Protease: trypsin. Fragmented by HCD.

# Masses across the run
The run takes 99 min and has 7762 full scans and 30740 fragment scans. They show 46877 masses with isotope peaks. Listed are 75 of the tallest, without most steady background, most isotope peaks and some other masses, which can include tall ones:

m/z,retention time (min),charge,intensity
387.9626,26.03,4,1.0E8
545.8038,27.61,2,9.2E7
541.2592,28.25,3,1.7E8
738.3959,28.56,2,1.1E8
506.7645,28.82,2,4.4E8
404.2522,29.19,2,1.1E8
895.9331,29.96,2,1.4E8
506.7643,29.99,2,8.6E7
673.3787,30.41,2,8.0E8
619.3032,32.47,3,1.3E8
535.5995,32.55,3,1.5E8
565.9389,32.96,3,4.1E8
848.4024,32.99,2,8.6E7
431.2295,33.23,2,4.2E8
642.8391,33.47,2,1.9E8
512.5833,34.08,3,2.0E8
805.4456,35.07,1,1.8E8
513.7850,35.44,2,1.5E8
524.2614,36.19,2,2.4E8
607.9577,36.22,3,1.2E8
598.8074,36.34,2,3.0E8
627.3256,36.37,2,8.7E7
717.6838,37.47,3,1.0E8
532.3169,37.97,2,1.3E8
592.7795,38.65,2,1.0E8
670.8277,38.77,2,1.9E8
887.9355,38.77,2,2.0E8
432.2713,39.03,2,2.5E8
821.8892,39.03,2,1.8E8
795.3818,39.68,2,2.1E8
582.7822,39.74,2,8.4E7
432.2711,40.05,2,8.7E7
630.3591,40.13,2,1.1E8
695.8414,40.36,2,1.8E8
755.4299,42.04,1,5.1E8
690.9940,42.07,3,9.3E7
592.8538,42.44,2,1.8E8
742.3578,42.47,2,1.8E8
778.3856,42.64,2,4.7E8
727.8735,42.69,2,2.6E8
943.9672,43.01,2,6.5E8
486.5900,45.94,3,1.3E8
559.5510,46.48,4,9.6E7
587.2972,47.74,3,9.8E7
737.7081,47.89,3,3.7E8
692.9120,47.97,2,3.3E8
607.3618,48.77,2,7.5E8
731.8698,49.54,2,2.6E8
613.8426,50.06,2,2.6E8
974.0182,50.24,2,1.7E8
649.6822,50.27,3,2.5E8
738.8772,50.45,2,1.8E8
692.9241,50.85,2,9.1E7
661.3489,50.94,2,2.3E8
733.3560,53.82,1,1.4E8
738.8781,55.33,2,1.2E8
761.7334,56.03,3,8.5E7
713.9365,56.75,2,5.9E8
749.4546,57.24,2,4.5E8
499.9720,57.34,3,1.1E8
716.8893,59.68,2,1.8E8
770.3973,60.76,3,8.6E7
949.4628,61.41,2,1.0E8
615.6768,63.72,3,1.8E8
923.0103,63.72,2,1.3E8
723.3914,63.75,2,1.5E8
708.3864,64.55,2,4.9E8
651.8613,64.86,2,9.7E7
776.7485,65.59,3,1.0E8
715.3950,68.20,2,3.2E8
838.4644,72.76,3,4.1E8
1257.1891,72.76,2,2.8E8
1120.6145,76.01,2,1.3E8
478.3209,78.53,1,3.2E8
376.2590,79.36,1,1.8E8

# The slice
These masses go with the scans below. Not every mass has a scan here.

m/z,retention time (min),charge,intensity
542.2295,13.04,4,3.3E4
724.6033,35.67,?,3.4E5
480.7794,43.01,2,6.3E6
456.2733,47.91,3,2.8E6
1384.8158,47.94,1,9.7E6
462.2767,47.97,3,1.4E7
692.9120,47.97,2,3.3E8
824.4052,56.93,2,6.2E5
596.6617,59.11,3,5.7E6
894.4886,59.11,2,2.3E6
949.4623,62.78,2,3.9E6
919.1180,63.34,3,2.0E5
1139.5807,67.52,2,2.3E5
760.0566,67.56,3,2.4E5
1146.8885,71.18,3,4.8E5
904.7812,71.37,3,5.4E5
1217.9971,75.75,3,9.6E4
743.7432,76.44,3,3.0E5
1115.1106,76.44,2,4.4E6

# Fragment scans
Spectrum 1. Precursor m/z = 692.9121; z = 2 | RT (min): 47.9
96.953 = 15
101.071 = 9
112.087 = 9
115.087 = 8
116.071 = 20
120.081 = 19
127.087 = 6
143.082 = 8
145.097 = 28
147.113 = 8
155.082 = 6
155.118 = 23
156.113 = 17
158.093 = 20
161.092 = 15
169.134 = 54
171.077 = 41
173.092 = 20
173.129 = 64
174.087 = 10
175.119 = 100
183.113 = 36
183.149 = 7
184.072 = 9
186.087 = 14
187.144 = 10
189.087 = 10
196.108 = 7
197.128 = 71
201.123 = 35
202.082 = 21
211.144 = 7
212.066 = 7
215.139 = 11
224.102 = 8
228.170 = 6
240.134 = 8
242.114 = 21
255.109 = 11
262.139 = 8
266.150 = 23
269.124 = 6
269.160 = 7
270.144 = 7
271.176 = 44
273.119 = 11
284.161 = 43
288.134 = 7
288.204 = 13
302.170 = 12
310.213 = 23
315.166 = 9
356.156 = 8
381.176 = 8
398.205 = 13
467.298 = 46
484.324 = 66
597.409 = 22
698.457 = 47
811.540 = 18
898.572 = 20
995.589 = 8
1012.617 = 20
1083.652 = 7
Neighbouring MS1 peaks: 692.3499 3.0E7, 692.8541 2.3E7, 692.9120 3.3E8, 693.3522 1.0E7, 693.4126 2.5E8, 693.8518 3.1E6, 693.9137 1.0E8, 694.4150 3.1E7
Best match: ISTANSLTLPVLR (confidence 0.99)
Fragment annotation: 175.12 is y1, 197.13 is int. PV, 484.32 is y4, 173.13 is a2, 169.13 is int. PV-CO, 698.46 is y6, 467.30 is y4-NH3, 271.18 is y2-NH3, 284.16 is b3-H2O, 171.08 is int. ST-H2O, 183.11 is b2-H2O, 201.12 is b2, 145.10 is int. TA-CO, 310.21 is int. LPV, 597.41 is y5, 202.08 is int. NS, 1012.62 is y9, 158.09 is y1-NH3, 173.09 is int. TA, 898.57 is y8, 811.54 is y7, 161.09 is int. ST-CO, 186.09 is int. AN, 288.20 is y2, 302.17 is b3, 273.12 is int. ANS, 255.11 is int. ANS-H2O, 215.14 is int. LT, 187.14 is int. LT-CO, 174.09 is int. NS-CO, 189.09 is int. ST, 315.17 is int. NSL, 112.09 is immonium R-NH3, 184.07 is int. NS-H2O, 995.59 is y9-NH3, 1083.65 is y10, 183.15 is int. LP-CO, 211.14 is int. LP, 155.08 is int. TA-H2O

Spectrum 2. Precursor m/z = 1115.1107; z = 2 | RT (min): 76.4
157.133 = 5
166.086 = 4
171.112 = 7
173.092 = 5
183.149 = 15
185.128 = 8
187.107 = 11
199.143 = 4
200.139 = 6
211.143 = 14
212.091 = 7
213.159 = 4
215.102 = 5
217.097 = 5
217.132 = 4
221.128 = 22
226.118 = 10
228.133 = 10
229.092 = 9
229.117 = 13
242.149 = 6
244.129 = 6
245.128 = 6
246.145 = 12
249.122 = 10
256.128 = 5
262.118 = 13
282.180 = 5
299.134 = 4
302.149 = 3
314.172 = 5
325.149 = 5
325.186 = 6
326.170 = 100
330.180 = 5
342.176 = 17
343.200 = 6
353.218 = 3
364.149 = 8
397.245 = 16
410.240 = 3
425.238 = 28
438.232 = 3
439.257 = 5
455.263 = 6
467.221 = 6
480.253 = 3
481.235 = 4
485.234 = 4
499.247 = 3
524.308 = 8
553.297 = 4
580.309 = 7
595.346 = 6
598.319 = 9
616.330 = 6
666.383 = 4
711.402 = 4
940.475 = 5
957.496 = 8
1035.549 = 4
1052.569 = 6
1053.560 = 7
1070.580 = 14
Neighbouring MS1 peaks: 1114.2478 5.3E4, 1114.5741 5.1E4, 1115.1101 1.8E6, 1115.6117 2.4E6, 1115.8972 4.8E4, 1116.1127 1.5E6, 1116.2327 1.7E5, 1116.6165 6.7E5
Best match: LAGTSSVINNLPLDVVAATFNL (confidence 0.90)
Fragment annotation: 326.17 is int. PLD, 425.24 is int. PLDV, 342.18 is int. INN, 1070.58 is b11, 229.12 is y2-NH3, 246.15 is y2, 228.13 is y2-H2O, 226.12 is int. AAT-H2O, 598.32 is b7-H2O, 185.13 is b2, 524.31 is int. PLDVV, 957.50 is b10, 1053.56 is b11-NH3, 325.19 is b4-H2O, 455.26 is int. INNL, 595.35 is int. PLDVVA, 242.15 is b3, 343.20 is b4, 616.33 is b7, 1052.57 is b11-H2O, 244.13 is int. AAT, 439.26 is int. LPLD, 940.48 is b10-NH3, 314.17 is int. DVV, 157.13 is a2, 711.40 is b8-H2O, 499.25 is b6-H2O

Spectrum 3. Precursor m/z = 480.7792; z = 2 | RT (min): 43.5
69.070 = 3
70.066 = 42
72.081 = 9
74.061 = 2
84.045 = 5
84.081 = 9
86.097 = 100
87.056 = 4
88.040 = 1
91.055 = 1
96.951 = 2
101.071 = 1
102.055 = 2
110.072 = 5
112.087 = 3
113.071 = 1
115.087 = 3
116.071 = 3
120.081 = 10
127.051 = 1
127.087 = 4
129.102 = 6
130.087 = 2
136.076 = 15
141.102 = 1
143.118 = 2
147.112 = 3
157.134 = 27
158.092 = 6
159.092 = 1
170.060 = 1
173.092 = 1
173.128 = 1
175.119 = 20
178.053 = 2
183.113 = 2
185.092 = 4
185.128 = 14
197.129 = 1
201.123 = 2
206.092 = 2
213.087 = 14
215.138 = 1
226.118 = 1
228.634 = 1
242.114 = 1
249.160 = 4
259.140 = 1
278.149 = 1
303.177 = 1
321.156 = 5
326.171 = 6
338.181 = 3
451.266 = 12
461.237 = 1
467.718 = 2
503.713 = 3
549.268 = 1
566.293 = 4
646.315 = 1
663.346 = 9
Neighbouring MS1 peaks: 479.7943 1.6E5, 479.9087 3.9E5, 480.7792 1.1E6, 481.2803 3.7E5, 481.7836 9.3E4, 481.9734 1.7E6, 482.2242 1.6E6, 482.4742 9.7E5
Best match: ALIPDLYR (confidence 0.99)
Fragment annotation: 86.10 is immonium L/I, 70.07 is immonium P, 157.13 is a2, 175.12 is y1, 136.08 is immonium Y, 213.09 is int. PD, 185.13 is b2, 451.27 is y3, 663.35 is y5, 158.09 is y1-NH3, 326.17 is int. IPD, 321.16 is y2-NH3, 566.29 is y4, 185.09 is int. PD-CO, 112.09 is immonium R-NH3, 338.18 is y2, 646.32 is y5-NH3, 88.04 is immonium D, 549.27 is y4-NH3

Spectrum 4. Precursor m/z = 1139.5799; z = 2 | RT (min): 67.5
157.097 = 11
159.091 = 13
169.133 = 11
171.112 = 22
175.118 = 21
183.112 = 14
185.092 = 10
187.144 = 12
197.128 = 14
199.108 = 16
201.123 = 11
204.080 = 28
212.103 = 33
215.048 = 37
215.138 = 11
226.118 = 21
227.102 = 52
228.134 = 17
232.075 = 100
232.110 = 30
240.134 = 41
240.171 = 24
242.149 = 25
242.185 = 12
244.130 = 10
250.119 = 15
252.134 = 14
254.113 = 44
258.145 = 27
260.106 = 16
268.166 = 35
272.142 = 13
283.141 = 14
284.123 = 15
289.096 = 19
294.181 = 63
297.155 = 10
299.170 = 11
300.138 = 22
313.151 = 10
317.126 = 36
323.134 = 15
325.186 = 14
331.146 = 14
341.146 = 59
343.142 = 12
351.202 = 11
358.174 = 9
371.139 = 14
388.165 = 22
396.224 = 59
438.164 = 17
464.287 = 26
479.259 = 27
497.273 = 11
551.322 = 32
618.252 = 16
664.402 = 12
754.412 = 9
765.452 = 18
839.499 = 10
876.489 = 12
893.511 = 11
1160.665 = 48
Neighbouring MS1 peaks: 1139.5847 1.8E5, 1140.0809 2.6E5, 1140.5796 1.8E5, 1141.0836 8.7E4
Best match: AC[Carbamidomethyl]VGIGGPENYPGIQTLSGLFK (confidence 0.90)
Fragment annotation: 232.08 is b2, 294.18 is y2, 396.22 is int. PGIQ, 341.15 is int. PEN, 1160.67 is y11, 240.13 is int. LSG-H2O, 317.13 is int. C[Carbamidomethyl]VG, 268.17 is int. PGI, 212.10 is int. GGP, 551.32 is y5, 204.08 is a2, 258.15 is int. LSG, 464.29 is y4, 388.17 is b4, 765.45 is y7, 228.13 is int. GIG, 323.13 is int. PEN-H2O, 284.12 is int. GPE, 331.15 is b3, 325.19 is int. IGGP, 876.49 is y8-NH3, 664.40 is y6, 893.51 is y8, 497.27 is int. PGIQT, 299.17 is int. GIQ

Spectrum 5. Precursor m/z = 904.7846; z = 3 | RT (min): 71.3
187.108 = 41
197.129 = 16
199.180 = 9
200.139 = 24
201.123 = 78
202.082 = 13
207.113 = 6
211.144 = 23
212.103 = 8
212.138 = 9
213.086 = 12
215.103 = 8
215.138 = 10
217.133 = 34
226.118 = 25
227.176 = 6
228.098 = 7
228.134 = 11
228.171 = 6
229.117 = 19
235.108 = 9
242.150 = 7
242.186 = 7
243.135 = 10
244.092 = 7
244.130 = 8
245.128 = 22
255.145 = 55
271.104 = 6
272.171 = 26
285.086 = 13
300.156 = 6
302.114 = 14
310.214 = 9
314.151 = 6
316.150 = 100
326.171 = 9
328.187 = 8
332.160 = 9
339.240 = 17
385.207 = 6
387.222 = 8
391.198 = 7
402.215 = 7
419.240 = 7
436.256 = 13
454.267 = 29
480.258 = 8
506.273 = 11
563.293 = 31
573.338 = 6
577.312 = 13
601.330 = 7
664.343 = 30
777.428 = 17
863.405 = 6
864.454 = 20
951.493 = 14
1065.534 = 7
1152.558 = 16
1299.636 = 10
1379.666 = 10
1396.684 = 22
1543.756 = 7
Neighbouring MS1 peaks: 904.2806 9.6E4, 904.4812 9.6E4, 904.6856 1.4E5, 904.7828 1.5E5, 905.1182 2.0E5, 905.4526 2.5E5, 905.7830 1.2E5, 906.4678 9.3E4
Best match: SLDVWDPLKDFPFSNSSLSASFPR (confidence 0.99)
Fragment annotation: 316.15 is b3, 201.12 is b2, 255.15 is y2-NH3, 187.11 is int. DV-CO, 664.34 is y6, 454.27 is int. DPLK, 272.17 is y2, 211.14 is int. PL, 245.13 is y4-NH3^2+, 1396.68 is y13, 864.45 is y8, 229.12 is int. LD, 339.24 is int. PLK, 777.43 is y7, 1152.56 is y11, 951.49 is y9, 302.11 is int. WD, 577.31 is y5, 202.08 is int. SN, 213.09 is int. DP, 506.27 is y4, 1299.64 is y12, 1379.67 is y13-NH3, 235.11 is int. FS, 326.17 is int. DPL, 332.16 is int. PFS, 328.19 is int. LDV, 215.10 is int. DV, 244.13 is int. KD, 1543.76 is y14, 402.22 is y3-NH3, 419.24 is y3, 391.20 is int. KDF, 242.19 is int. LK, 1065.53 is y10, 314.15 is int. PFS-H2O, 207.11 is int. FS-CO

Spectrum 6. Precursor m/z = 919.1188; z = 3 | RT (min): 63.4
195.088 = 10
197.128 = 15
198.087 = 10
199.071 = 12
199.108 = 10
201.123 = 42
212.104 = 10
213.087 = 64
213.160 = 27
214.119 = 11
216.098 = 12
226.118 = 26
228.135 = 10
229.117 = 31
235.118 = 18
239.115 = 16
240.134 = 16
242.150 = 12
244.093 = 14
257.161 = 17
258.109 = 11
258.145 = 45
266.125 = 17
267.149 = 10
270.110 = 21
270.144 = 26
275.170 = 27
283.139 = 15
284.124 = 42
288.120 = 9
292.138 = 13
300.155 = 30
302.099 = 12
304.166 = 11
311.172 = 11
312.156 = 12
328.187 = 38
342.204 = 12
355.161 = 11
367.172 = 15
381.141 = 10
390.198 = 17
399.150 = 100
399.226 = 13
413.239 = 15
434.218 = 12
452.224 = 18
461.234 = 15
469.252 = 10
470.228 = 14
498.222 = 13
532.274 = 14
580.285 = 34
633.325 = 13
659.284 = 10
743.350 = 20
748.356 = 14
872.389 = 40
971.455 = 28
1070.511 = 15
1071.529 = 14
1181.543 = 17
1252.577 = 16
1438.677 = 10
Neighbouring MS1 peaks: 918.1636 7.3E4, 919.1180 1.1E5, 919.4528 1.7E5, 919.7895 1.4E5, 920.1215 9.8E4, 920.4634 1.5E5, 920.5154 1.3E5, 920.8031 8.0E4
Best match: NVTHQYEVVPDADVLDVLDTAADQK (confidence 0.99)
Fragment annotation: 399.15 is int. PDAD, 258.15 is y2-NH3, 284.12 is int. PDA, 872.39 is b7, 328.19 is int. EVV, 580.29 is b5, 971.46 is b8, 275.17 is y2, 270.11 is int. DTA-H2O, 743.35 is b6, 452.22 is b4, 257.16 is y2-H2O, 390.20 is y3, 461.23 is y4, 1070.51 is b9, 367.17 is int. THQ, 748.36 is y7, 532.27 is y5, 498.22 is int. PDADV, 399.23 is int. ADVL, 633.33 is y6, 312.16 is int. VPD, 434.22 is b4-H2O, 302.10 is int. DAD, 258.11 is int. AAD, 214.12 is b2, 288.12 is int. DTA

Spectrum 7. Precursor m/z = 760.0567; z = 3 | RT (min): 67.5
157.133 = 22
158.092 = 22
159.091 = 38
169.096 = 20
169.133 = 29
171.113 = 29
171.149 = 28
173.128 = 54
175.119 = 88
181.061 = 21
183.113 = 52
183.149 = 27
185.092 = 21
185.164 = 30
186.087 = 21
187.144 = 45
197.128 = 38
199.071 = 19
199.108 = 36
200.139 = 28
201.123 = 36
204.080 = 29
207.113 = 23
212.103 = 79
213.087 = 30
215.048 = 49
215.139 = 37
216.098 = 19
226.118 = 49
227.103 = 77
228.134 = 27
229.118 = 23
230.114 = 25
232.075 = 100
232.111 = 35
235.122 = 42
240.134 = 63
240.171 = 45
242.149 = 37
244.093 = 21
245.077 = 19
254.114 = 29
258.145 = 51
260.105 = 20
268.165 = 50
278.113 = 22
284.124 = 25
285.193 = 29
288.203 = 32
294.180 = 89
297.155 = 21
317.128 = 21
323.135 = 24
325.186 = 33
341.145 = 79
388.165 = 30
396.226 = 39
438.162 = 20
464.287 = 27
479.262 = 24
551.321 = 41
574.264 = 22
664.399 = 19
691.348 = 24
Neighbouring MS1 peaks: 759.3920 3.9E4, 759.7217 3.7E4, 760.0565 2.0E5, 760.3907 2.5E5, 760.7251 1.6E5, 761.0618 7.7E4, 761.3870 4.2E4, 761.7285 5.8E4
The same neutral mass as scan 4, at another charge and at about the same time. The peaks in common include scan 4's b2, b4, y2, y4, y5 and y6.
Best match: AC[Carbamidomethyl]VGIGGPENYPGIQTLSGLFK (confidence 0.90)
Fragment annotation: 232.08 is b2, 294.18 is y2, 551.32 is y5, 388.17 is b4, 204.08 is a2, 464.29 is y4, 664.40 is y6

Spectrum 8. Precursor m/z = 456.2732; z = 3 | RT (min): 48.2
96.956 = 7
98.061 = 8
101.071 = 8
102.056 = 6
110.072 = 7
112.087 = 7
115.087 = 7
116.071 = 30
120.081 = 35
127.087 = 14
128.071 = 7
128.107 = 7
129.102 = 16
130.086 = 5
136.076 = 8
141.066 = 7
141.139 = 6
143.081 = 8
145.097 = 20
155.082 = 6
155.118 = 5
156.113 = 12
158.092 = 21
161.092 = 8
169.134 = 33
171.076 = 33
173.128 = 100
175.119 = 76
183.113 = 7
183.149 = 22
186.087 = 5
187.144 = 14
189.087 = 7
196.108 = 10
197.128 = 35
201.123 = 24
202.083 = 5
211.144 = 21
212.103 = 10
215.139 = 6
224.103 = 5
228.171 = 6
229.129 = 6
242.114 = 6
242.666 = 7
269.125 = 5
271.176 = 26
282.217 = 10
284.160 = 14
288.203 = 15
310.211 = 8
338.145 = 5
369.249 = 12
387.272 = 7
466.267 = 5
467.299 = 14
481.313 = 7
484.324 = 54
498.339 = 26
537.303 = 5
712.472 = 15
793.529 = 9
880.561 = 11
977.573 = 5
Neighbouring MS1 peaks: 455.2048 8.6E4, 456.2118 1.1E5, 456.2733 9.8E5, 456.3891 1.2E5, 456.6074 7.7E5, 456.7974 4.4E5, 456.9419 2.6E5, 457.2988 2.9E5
Against scan 1, this peptide measures about 18.01 Da lighter. Recurring here: that scan's b2, y1, y2 and y4. Shifted by that mass: that scan's y7 to 793.53, y8 to 880.56.
Best match: ISTANSLT[Dehydrated]LPVLR (confidence 0.75); else ISTANS[Dehydrated]LTLPVLR (confidence 0.10)
Fragment annotation for the first candidate: 173.13 is a2, 175.12 is y1, 484.32 is y4, 197.13 is int. LT[Dehydrated], 169.13 is int. LT[Dehydrated]-CO, 171.08 is int. ST-H2O, 271.18 is y2-NH3, 201.12 is b2, 183.15 is int. LP-CO, 211.14 is int. LP, 158.09 is y1-NH3, 288.20 is y2, 467.30 is y4-NH3, 284.16 is b3-H2O, 880.56 is y8, 793.53 is y7, 310.21 is int. LT[Dehydrated]L, 161.09 is int. ST-CO, 112.09 is immonium R-NH3, 183.11 is b2-H2O, 189.09 is int. ST, 242.67 is y4^2+, 387.27 is y3, 977.57 is y9-NH3, 186.09 is int. AN, 202.08 is int. NS

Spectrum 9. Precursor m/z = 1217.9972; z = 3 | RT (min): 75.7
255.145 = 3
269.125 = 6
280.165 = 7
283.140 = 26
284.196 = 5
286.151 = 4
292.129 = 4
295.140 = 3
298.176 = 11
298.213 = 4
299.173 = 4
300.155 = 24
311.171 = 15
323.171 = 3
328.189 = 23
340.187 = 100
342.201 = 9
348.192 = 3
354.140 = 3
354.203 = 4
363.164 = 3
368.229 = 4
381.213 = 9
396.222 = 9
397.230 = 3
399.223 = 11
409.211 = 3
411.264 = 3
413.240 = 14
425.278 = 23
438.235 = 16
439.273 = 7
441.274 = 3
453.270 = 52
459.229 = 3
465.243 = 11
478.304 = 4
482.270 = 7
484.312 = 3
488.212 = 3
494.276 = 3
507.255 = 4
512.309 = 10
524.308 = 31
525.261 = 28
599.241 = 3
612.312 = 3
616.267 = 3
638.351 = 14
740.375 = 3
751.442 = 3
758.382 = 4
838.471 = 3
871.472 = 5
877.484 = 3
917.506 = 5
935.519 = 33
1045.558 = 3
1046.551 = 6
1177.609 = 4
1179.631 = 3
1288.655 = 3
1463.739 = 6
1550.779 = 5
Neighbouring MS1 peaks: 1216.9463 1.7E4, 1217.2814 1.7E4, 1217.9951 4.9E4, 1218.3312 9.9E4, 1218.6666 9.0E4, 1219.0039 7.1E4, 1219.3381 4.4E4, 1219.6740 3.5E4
Best match: VLDLVIPVNRPGEPQSFLLSGNQNQPSILSGFSK at M+1 (confidence 0.80)
Fragment annotation: 935.52 is y9, 525.26 is y5, 328.19 is b3, 438.24 is y4, 311.17 is y6-NH3^2+, 638.35 is y6, 298.18 is int. PSI, 381.21 is y3, 342.20 is int. LDL, 280.17 is int. PSI-H2O, 1046.55 is y10-NH3, 917.51 is y9-H2O, 292.13 is int. SGF, 507.26 is y5-H2O, 1177.61 is y11, 441.27 is b4, 1288.66 is y12-NH3, 1045.56 is y10-H2O, 751.44 is y7, 838.47 is y8, 363.16 is int. QSF, 348.19 is int. SFL, 411.26 is int. PSIL

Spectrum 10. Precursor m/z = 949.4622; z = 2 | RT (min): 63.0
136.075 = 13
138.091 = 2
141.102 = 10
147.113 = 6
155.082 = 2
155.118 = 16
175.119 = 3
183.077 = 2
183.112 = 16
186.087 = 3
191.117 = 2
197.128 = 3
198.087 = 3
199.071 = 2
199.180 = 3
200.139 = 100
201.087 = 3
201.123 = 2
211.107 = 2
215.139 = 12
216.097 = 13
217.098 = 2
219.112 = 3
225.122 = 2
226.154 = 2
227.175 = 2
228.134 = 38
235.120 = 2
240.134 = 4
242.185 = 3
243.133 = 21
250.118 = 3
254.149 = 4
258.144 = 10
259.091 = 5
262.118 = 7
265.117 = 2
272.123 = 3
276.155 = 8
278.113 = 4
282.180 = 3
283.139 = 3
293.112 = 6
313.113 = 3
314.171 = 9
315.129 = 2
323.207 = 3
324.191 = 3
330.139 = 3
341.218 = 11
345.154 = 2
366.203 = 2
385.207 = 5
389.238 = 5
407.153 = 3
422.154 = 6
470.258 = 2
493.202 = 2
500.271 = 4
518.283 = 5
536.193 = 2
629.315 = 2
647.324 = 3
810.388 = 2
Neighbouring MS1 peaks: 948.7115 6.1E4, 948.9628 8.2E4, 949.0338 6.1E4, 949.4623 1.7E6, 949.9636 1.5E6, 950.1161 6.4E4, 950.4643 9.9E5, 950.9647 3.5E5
Best match: NILEAAFNTNYEEIEK (confidence 0.99)
Fragment annotation: 200.14 is a2, 228.13 is b2, 243.13 is int. LE, 216.10 is int. NT, 136.08 is immonium Y, 215.14 is int. LE-CO, 341.22 is b3, 258.14 is y2-H2O, 314.17 is int. LEA, 276.16 is y2, 262.12 is int. FN, 422.15 is int. YEE, 147.11 is y1, 293.11 is int. YE, 259.09 is int. EE, 389.24 is y3, 385.21 is int. LEAA, 518.28 is y4, 278.11 is int. NY, 500.27 is y4-H2O, 647.32 is y5, 198.09 is int. NT-H2O, 323.21 is b3-H2O, 201.09 is int. EA, 272.12 is int. EAA, 407.15 is int. NYE, 250.12 is int. NY-CO, 324.19 is b3-NH3, 330.14 is int. NTN, 219.11 is int. AF, 199.18 is int. IL-CO, 265.12 is int. YE-CO, 810.39 is y6, 227.18 is int. IL, 191.12 is int. AF-CO, 493.20 is int. NTNY, 629.32 is y5-H2O, 470.26 is b4, 225.12 is int. LE-H2O, 211.11 is b2-NH3, 183.08 is int. EA-H2O

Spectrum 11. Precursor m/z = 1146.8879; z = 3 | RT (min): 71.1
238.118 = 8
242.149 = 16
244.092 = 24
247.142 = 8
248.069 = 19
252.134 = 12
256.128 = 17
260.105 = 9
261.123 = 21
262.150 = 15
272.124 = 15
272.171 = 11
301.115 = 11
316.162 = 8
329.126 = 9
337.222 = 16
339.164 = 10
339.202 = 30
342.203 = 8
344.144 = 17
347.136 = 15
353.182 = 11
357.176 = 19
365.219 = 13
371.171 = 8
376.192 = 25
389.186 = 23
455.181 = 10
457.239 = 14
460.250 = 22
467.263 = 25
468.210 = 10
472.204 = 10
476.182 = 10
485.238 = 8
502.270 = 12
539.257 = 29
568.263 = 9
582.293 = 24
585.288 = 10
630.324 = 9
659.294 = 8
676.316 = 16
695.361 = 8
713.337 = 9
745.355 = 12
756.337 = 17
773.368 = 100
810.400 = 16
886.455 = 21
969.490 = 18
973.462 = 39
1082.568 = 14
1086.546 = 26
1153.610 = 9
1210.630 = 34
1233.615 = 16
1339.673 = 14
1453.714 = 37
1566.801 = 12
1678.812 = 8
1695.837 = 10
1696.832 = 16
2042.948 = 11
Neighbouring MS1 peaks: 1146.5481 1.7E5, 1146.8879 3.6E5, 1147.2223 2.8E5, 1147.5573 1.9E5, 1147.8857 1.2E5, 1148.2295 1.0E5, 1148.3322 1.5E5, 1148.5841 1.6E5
Best match: YPQLQDLDLFVSC[Carbamidomethyl]VEINEGALM[Oxidation]LPHYNSR at M+1 (confidence 0.85)
Fragment annotation: 773.37 is y6, 973.46 is b8, 1453.71 is y13-CH4SO, 1210.63 is y11-CH4SO, 339.20 is int. PQL, 539.26 is y4, 1086.55 is b9, 467.26 is int. PQLQ, 376.19 is y3, 389.19 is int. GALM[Oxidation], 886.46 is y7, 261.12 is b2, 357.18 is int. LQD, 969.49 is y8-CH4SO, 756.34 is y6-NH3, 344.14 is int. DLD, 1696.83 is y15-CH4SO 13C, 1233.62 is b10, 242.15 is int. GAL, 676.32 is y5, 347.14 is int. VSC[Carbamidomethyl], 262.15 is y2, 1339.67 is y12-CH4SO, 1082.57 is y9-CH4SO, 745.36 is b6, 502.27 is b4, 1566.80 is y14-CH4SO, 301.12 is int. NEG, 1695.84 is y15-CH4SO, 476.18 is int. SC[Carbamidomethyl]VE, 472.20 is int. QDLD, 630.32 is b5, 1153.61 is y10-CH4SO, 329.13 is int. VSC[Carbamidomethyl]-H2O, 485.24 is b4-NH3, 371.17 is b3-H2O, 659.29 is y5-NH3, 1678.81 is b14, 342.20 is int. LDL

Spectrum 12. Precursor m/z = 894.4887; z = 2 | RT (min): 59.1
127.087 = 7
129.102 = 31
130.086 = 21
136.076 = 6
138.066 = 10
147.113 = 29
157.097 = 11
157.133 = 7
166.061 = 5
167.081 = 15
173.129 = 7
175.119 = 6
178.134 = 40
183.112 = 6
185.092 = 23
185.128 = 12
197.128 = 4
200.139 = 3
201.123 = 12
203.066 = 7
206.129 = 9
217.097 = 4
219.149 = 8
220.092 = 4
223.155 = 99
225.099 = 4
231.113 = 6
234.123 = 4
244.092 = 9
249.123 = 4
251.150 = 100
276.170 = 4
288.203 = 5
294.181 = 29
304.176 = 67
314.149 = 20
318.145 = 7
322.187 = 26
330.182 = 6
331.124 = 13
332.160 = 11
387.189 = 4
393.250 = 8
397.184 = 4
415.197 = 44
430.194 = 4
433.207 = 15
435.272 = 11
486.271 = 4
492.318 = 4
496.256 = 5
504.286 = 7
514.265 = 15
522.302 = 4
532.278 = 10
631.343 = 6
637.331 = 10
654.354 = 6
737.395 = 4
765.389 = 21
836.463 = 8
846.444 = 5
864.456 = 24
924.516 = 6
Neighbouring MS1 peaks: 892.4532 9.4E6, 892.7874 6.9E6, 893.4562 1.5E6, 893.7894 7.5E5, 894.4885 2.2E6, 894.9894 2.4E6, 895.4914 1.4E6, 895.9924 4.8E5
Best match: HLALSDQVPSFTVVFK (confidence 0.99)
Fragment annotation: 251.15 is b2, 223.16 is a2, 304.18 is b3-H2O, 129.10 is y1-H2O, 294.18 is y2, 147.11 is y1, 322.19 is b3, 864.46 is b8, 185.09 is int. PS, 765.39 is b7, 130.09 is y1-NH3, 314.15 is int. PSF-H2O, 167.08 is int. PS-H2O, 433.21 is int. PSFT, 331.12 is int. SDQ, 201.12 is int. LS, 185.13 is int. LA, 157.10 is int. PS-CO, 332.16 is int. PSF, 435.27 is b4, 637.33 is b6, 532.28 is int. PSFTV, 244.09 is int. DQ, 393.25 is y3, 836.46 is a8, 173.13 is int. LS-CO, 157.13 is int. LA-CO, 203.07 is int. SD, 183.11 is int. LS-H2O, 631.34 is int. PSFTVV, 924.52 is y8, 231.11 is int. FT-H2O, 846.44 is b8-H2O, 197.13 is int. VP, 387.19 is int. ALSD, 737.40 is a7, 276.17 is y2-H2O, 249.12 is int. FT, 522.30 is b5, 492.32 is y4, 430.19 is int. SDQV

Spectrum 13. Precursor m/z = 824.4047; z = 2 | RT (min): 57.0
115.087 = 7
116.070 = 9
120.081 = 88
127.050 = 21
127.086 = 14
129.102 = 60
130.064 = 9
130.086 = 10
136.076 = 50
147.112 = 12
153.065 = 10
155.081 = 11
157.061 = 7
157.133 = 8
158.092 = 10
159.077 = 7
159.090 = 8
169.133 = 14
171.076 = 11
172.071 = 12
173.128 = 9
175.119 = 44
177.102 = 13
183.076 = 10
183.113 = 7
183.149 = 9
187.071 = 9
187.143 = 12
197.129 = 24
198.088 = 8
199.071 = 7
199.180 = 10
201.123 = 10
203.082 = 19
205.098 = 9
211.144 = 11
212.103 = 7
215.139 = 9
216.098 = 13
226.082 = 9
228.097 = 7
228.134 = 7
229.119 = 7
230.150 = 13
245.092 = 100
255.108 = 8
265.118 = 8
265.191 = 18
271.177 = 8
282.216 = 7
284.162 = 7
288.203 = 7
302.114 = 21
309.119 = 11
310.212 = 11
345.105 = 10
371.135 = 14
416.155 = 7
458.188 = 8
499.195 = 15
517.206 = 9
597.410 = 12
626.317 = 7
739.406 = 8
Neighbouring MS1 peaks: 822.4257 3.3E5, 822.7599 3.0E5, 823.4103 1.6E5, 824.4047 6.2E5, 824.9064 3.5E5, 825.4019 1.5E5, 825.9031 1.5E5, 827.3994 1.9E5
Best match: unidentified

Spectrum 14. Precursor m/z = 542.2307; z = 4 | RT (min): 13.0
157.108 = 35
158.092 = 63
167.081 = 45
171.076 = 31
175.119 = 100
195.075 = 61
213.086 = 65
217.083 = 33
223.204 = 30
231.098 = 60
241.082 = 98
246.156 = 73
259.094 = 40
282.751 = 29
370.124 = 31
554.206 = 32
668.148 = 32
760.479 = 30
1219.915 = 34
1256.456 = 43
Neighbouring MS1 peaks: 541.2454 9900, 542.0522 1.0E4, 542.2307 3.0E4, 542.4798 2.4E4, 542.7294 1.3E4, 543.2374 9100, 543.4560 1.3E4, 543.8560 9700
Best match: no confident match

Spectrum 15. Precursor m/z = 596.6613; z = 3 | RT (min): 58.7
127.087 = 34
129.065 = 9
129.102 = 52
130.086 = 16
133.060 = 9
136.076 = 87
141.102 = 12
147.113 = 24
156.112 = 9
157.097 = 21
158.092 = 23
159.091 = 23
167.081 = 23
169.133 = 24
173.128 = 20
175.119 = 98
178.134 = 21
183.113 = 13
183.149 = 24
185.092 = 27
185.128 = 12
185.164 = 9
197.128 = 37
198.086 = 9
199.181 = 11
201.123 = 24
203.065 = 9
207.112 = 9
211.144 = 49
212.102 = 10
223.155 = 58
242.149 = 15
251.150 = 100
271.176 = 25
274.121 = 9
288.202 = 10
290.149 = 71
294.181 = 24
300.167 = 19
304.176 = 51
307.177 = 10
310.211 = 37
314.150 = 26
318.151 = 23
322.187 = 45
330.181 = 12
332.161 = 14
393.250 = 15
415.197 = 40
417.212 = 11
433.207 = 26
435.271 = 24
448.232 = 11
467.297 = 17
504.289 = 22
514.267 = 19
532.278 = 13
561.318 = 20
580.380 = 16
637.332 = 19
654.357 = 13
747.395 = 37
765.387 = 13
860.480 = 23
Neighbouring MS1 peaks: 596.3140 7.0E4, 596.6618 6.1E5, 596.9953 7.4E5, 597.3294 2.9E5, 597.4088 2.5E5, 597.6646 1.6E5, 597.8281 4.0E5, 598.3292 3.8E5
The same neutral mass as scan 12, at another charge and at about the same time. Shared peaks include scan 12's b2, b3, b4, b6, b7, y1, y2 and y3.
Best match: HLALSDQVPSFTVVFK (confidence 0.99)
Fragment annotation: 251.15 is b2, 223.16 is a2, 129.10 is y1-H2O, 304.18 is b3-H2O, 322.19 is b3, 197.13 is y3^2+, 433.21 is int. PSFT, 314.15 is int. PSF-H2O, 147.11 is y1, 435.27 is b4, 294.18 is y2, 504.29 is b5-H2O, 637.33 is b6, 130.09 is y1-NH3, 393.25 is y3, 332.16 is int. PSF, 765.39 is b7, 532.28 is int. PSFTV

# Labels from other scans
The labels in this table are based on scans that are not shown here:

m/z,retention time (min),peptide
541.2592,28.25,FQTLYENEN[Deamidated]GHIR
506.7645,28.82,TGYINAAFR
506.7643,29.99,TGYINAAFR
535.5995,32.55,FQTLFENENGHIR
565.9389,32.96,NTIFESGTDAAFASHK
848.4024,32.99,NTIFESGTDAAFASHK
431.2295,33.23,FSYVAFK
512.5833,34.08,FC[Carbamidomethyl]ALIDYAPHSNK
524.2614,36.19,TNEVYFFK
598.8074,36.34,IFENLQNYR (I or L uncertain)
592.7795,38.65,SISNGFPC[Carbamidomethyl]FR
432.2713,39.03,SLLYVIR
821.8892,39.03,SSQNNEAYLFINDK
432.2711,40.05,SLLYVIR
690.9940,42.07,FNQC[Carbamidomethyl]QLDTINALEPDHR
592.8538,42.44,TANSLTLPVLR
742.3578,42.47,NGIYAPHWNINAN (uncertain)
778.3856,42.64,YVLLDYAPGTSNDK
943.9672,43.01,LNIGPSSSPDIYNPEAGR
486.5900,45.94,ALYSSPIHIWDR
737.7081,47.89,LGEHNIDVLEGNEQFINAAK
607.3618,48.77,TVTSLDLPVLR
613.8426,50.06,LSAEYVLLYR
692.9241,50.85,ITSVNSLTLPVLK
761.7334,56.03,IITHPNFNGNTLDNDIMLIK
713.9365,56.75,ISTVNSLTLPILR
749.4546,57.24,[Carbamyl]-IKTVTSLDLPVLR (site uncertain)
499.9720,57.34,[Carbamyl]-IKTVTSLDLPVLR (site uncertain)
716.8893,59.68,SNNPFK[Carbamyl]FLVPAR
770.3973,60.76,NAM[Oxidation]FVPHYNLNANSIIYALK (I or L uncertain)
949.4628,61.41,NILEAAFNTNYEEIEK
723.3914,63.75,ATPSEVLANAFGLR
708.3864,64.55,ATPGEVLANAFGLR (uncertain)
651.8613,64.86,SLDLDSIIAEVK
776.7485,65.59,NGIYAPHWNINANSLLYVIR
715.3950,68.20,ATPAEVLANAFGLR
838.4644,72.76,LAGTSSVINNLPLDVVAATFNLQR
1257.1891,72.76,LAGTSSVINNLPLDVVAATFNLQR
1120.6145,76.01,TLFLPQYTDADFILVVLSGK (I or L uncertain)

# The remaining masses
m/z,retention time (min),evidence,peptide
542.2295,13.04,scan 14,no label
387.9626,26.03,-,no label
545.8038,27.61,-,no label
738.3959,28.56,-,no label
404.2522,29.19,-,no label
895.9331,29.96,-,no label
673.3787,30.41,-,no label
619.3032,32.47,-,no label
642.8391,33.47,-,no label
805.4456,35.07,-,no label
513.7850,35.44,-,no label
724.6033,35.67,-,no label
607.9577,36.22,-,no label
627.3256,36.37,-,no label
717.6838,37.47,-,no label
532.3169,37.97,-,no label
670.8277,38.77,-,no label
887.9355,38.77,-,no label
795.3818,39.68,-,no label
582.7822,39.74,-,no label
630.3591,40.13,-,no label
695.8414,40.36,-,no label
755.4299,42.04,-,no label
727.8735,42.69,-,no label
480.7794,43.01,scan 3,ALIPDLYR
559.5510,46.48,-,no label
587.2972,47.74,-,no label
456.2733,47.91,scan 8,ISTANSLT[Dehydrated]LPVLR (site uncertain)
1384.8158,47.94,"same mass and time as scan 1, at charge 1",ISTANSLTLPVLR
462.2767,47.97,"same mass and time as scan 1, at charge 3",ISTANSLTLPVLR
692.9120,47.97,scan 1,ISTANSLTLPVLR
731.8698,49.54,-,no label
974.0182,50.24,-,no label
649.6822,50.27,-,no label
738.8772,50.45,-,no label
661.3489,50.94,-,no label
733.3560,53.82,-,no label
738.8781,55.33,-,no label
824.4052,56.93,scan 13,no label
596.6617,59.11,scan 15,HLALSDQVPSFTVVFK
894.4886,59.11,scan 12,HLALSDQVPSFTVVFK
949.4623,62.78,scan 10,NILEAAFNTNYEEIEK
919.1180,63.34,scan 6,NVTHQYEVVPDADVLDVLDTAADQK
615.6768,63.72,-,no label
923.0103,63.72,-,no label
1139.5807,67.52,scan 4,AC[Carbamidomethyl]VGIGGPENYPGIQTLSGLFK
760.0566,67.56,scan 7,AC[Carbamidomethyl]VGIGGPENYPGIQTLSGLFK
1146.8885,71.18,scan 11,YPQLQDLDLFVSC[Carbamidomethyl]VEINEGALM[Oxidation]LPHYNSR at M+1
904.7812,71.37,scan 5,SLDVWDPLKDFPFSNSSLSASFPR
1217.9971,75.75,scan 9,VLDLVIPVNRPGEPQSFLLSGNQNQPSILSGFSK at M+1 (uncertain)
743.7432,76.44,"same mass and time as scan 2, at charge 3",LAGTSSVINNLPLDVVAATFNL
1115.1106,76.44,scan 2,LAGTSSVINNLPLDVVAATFNL
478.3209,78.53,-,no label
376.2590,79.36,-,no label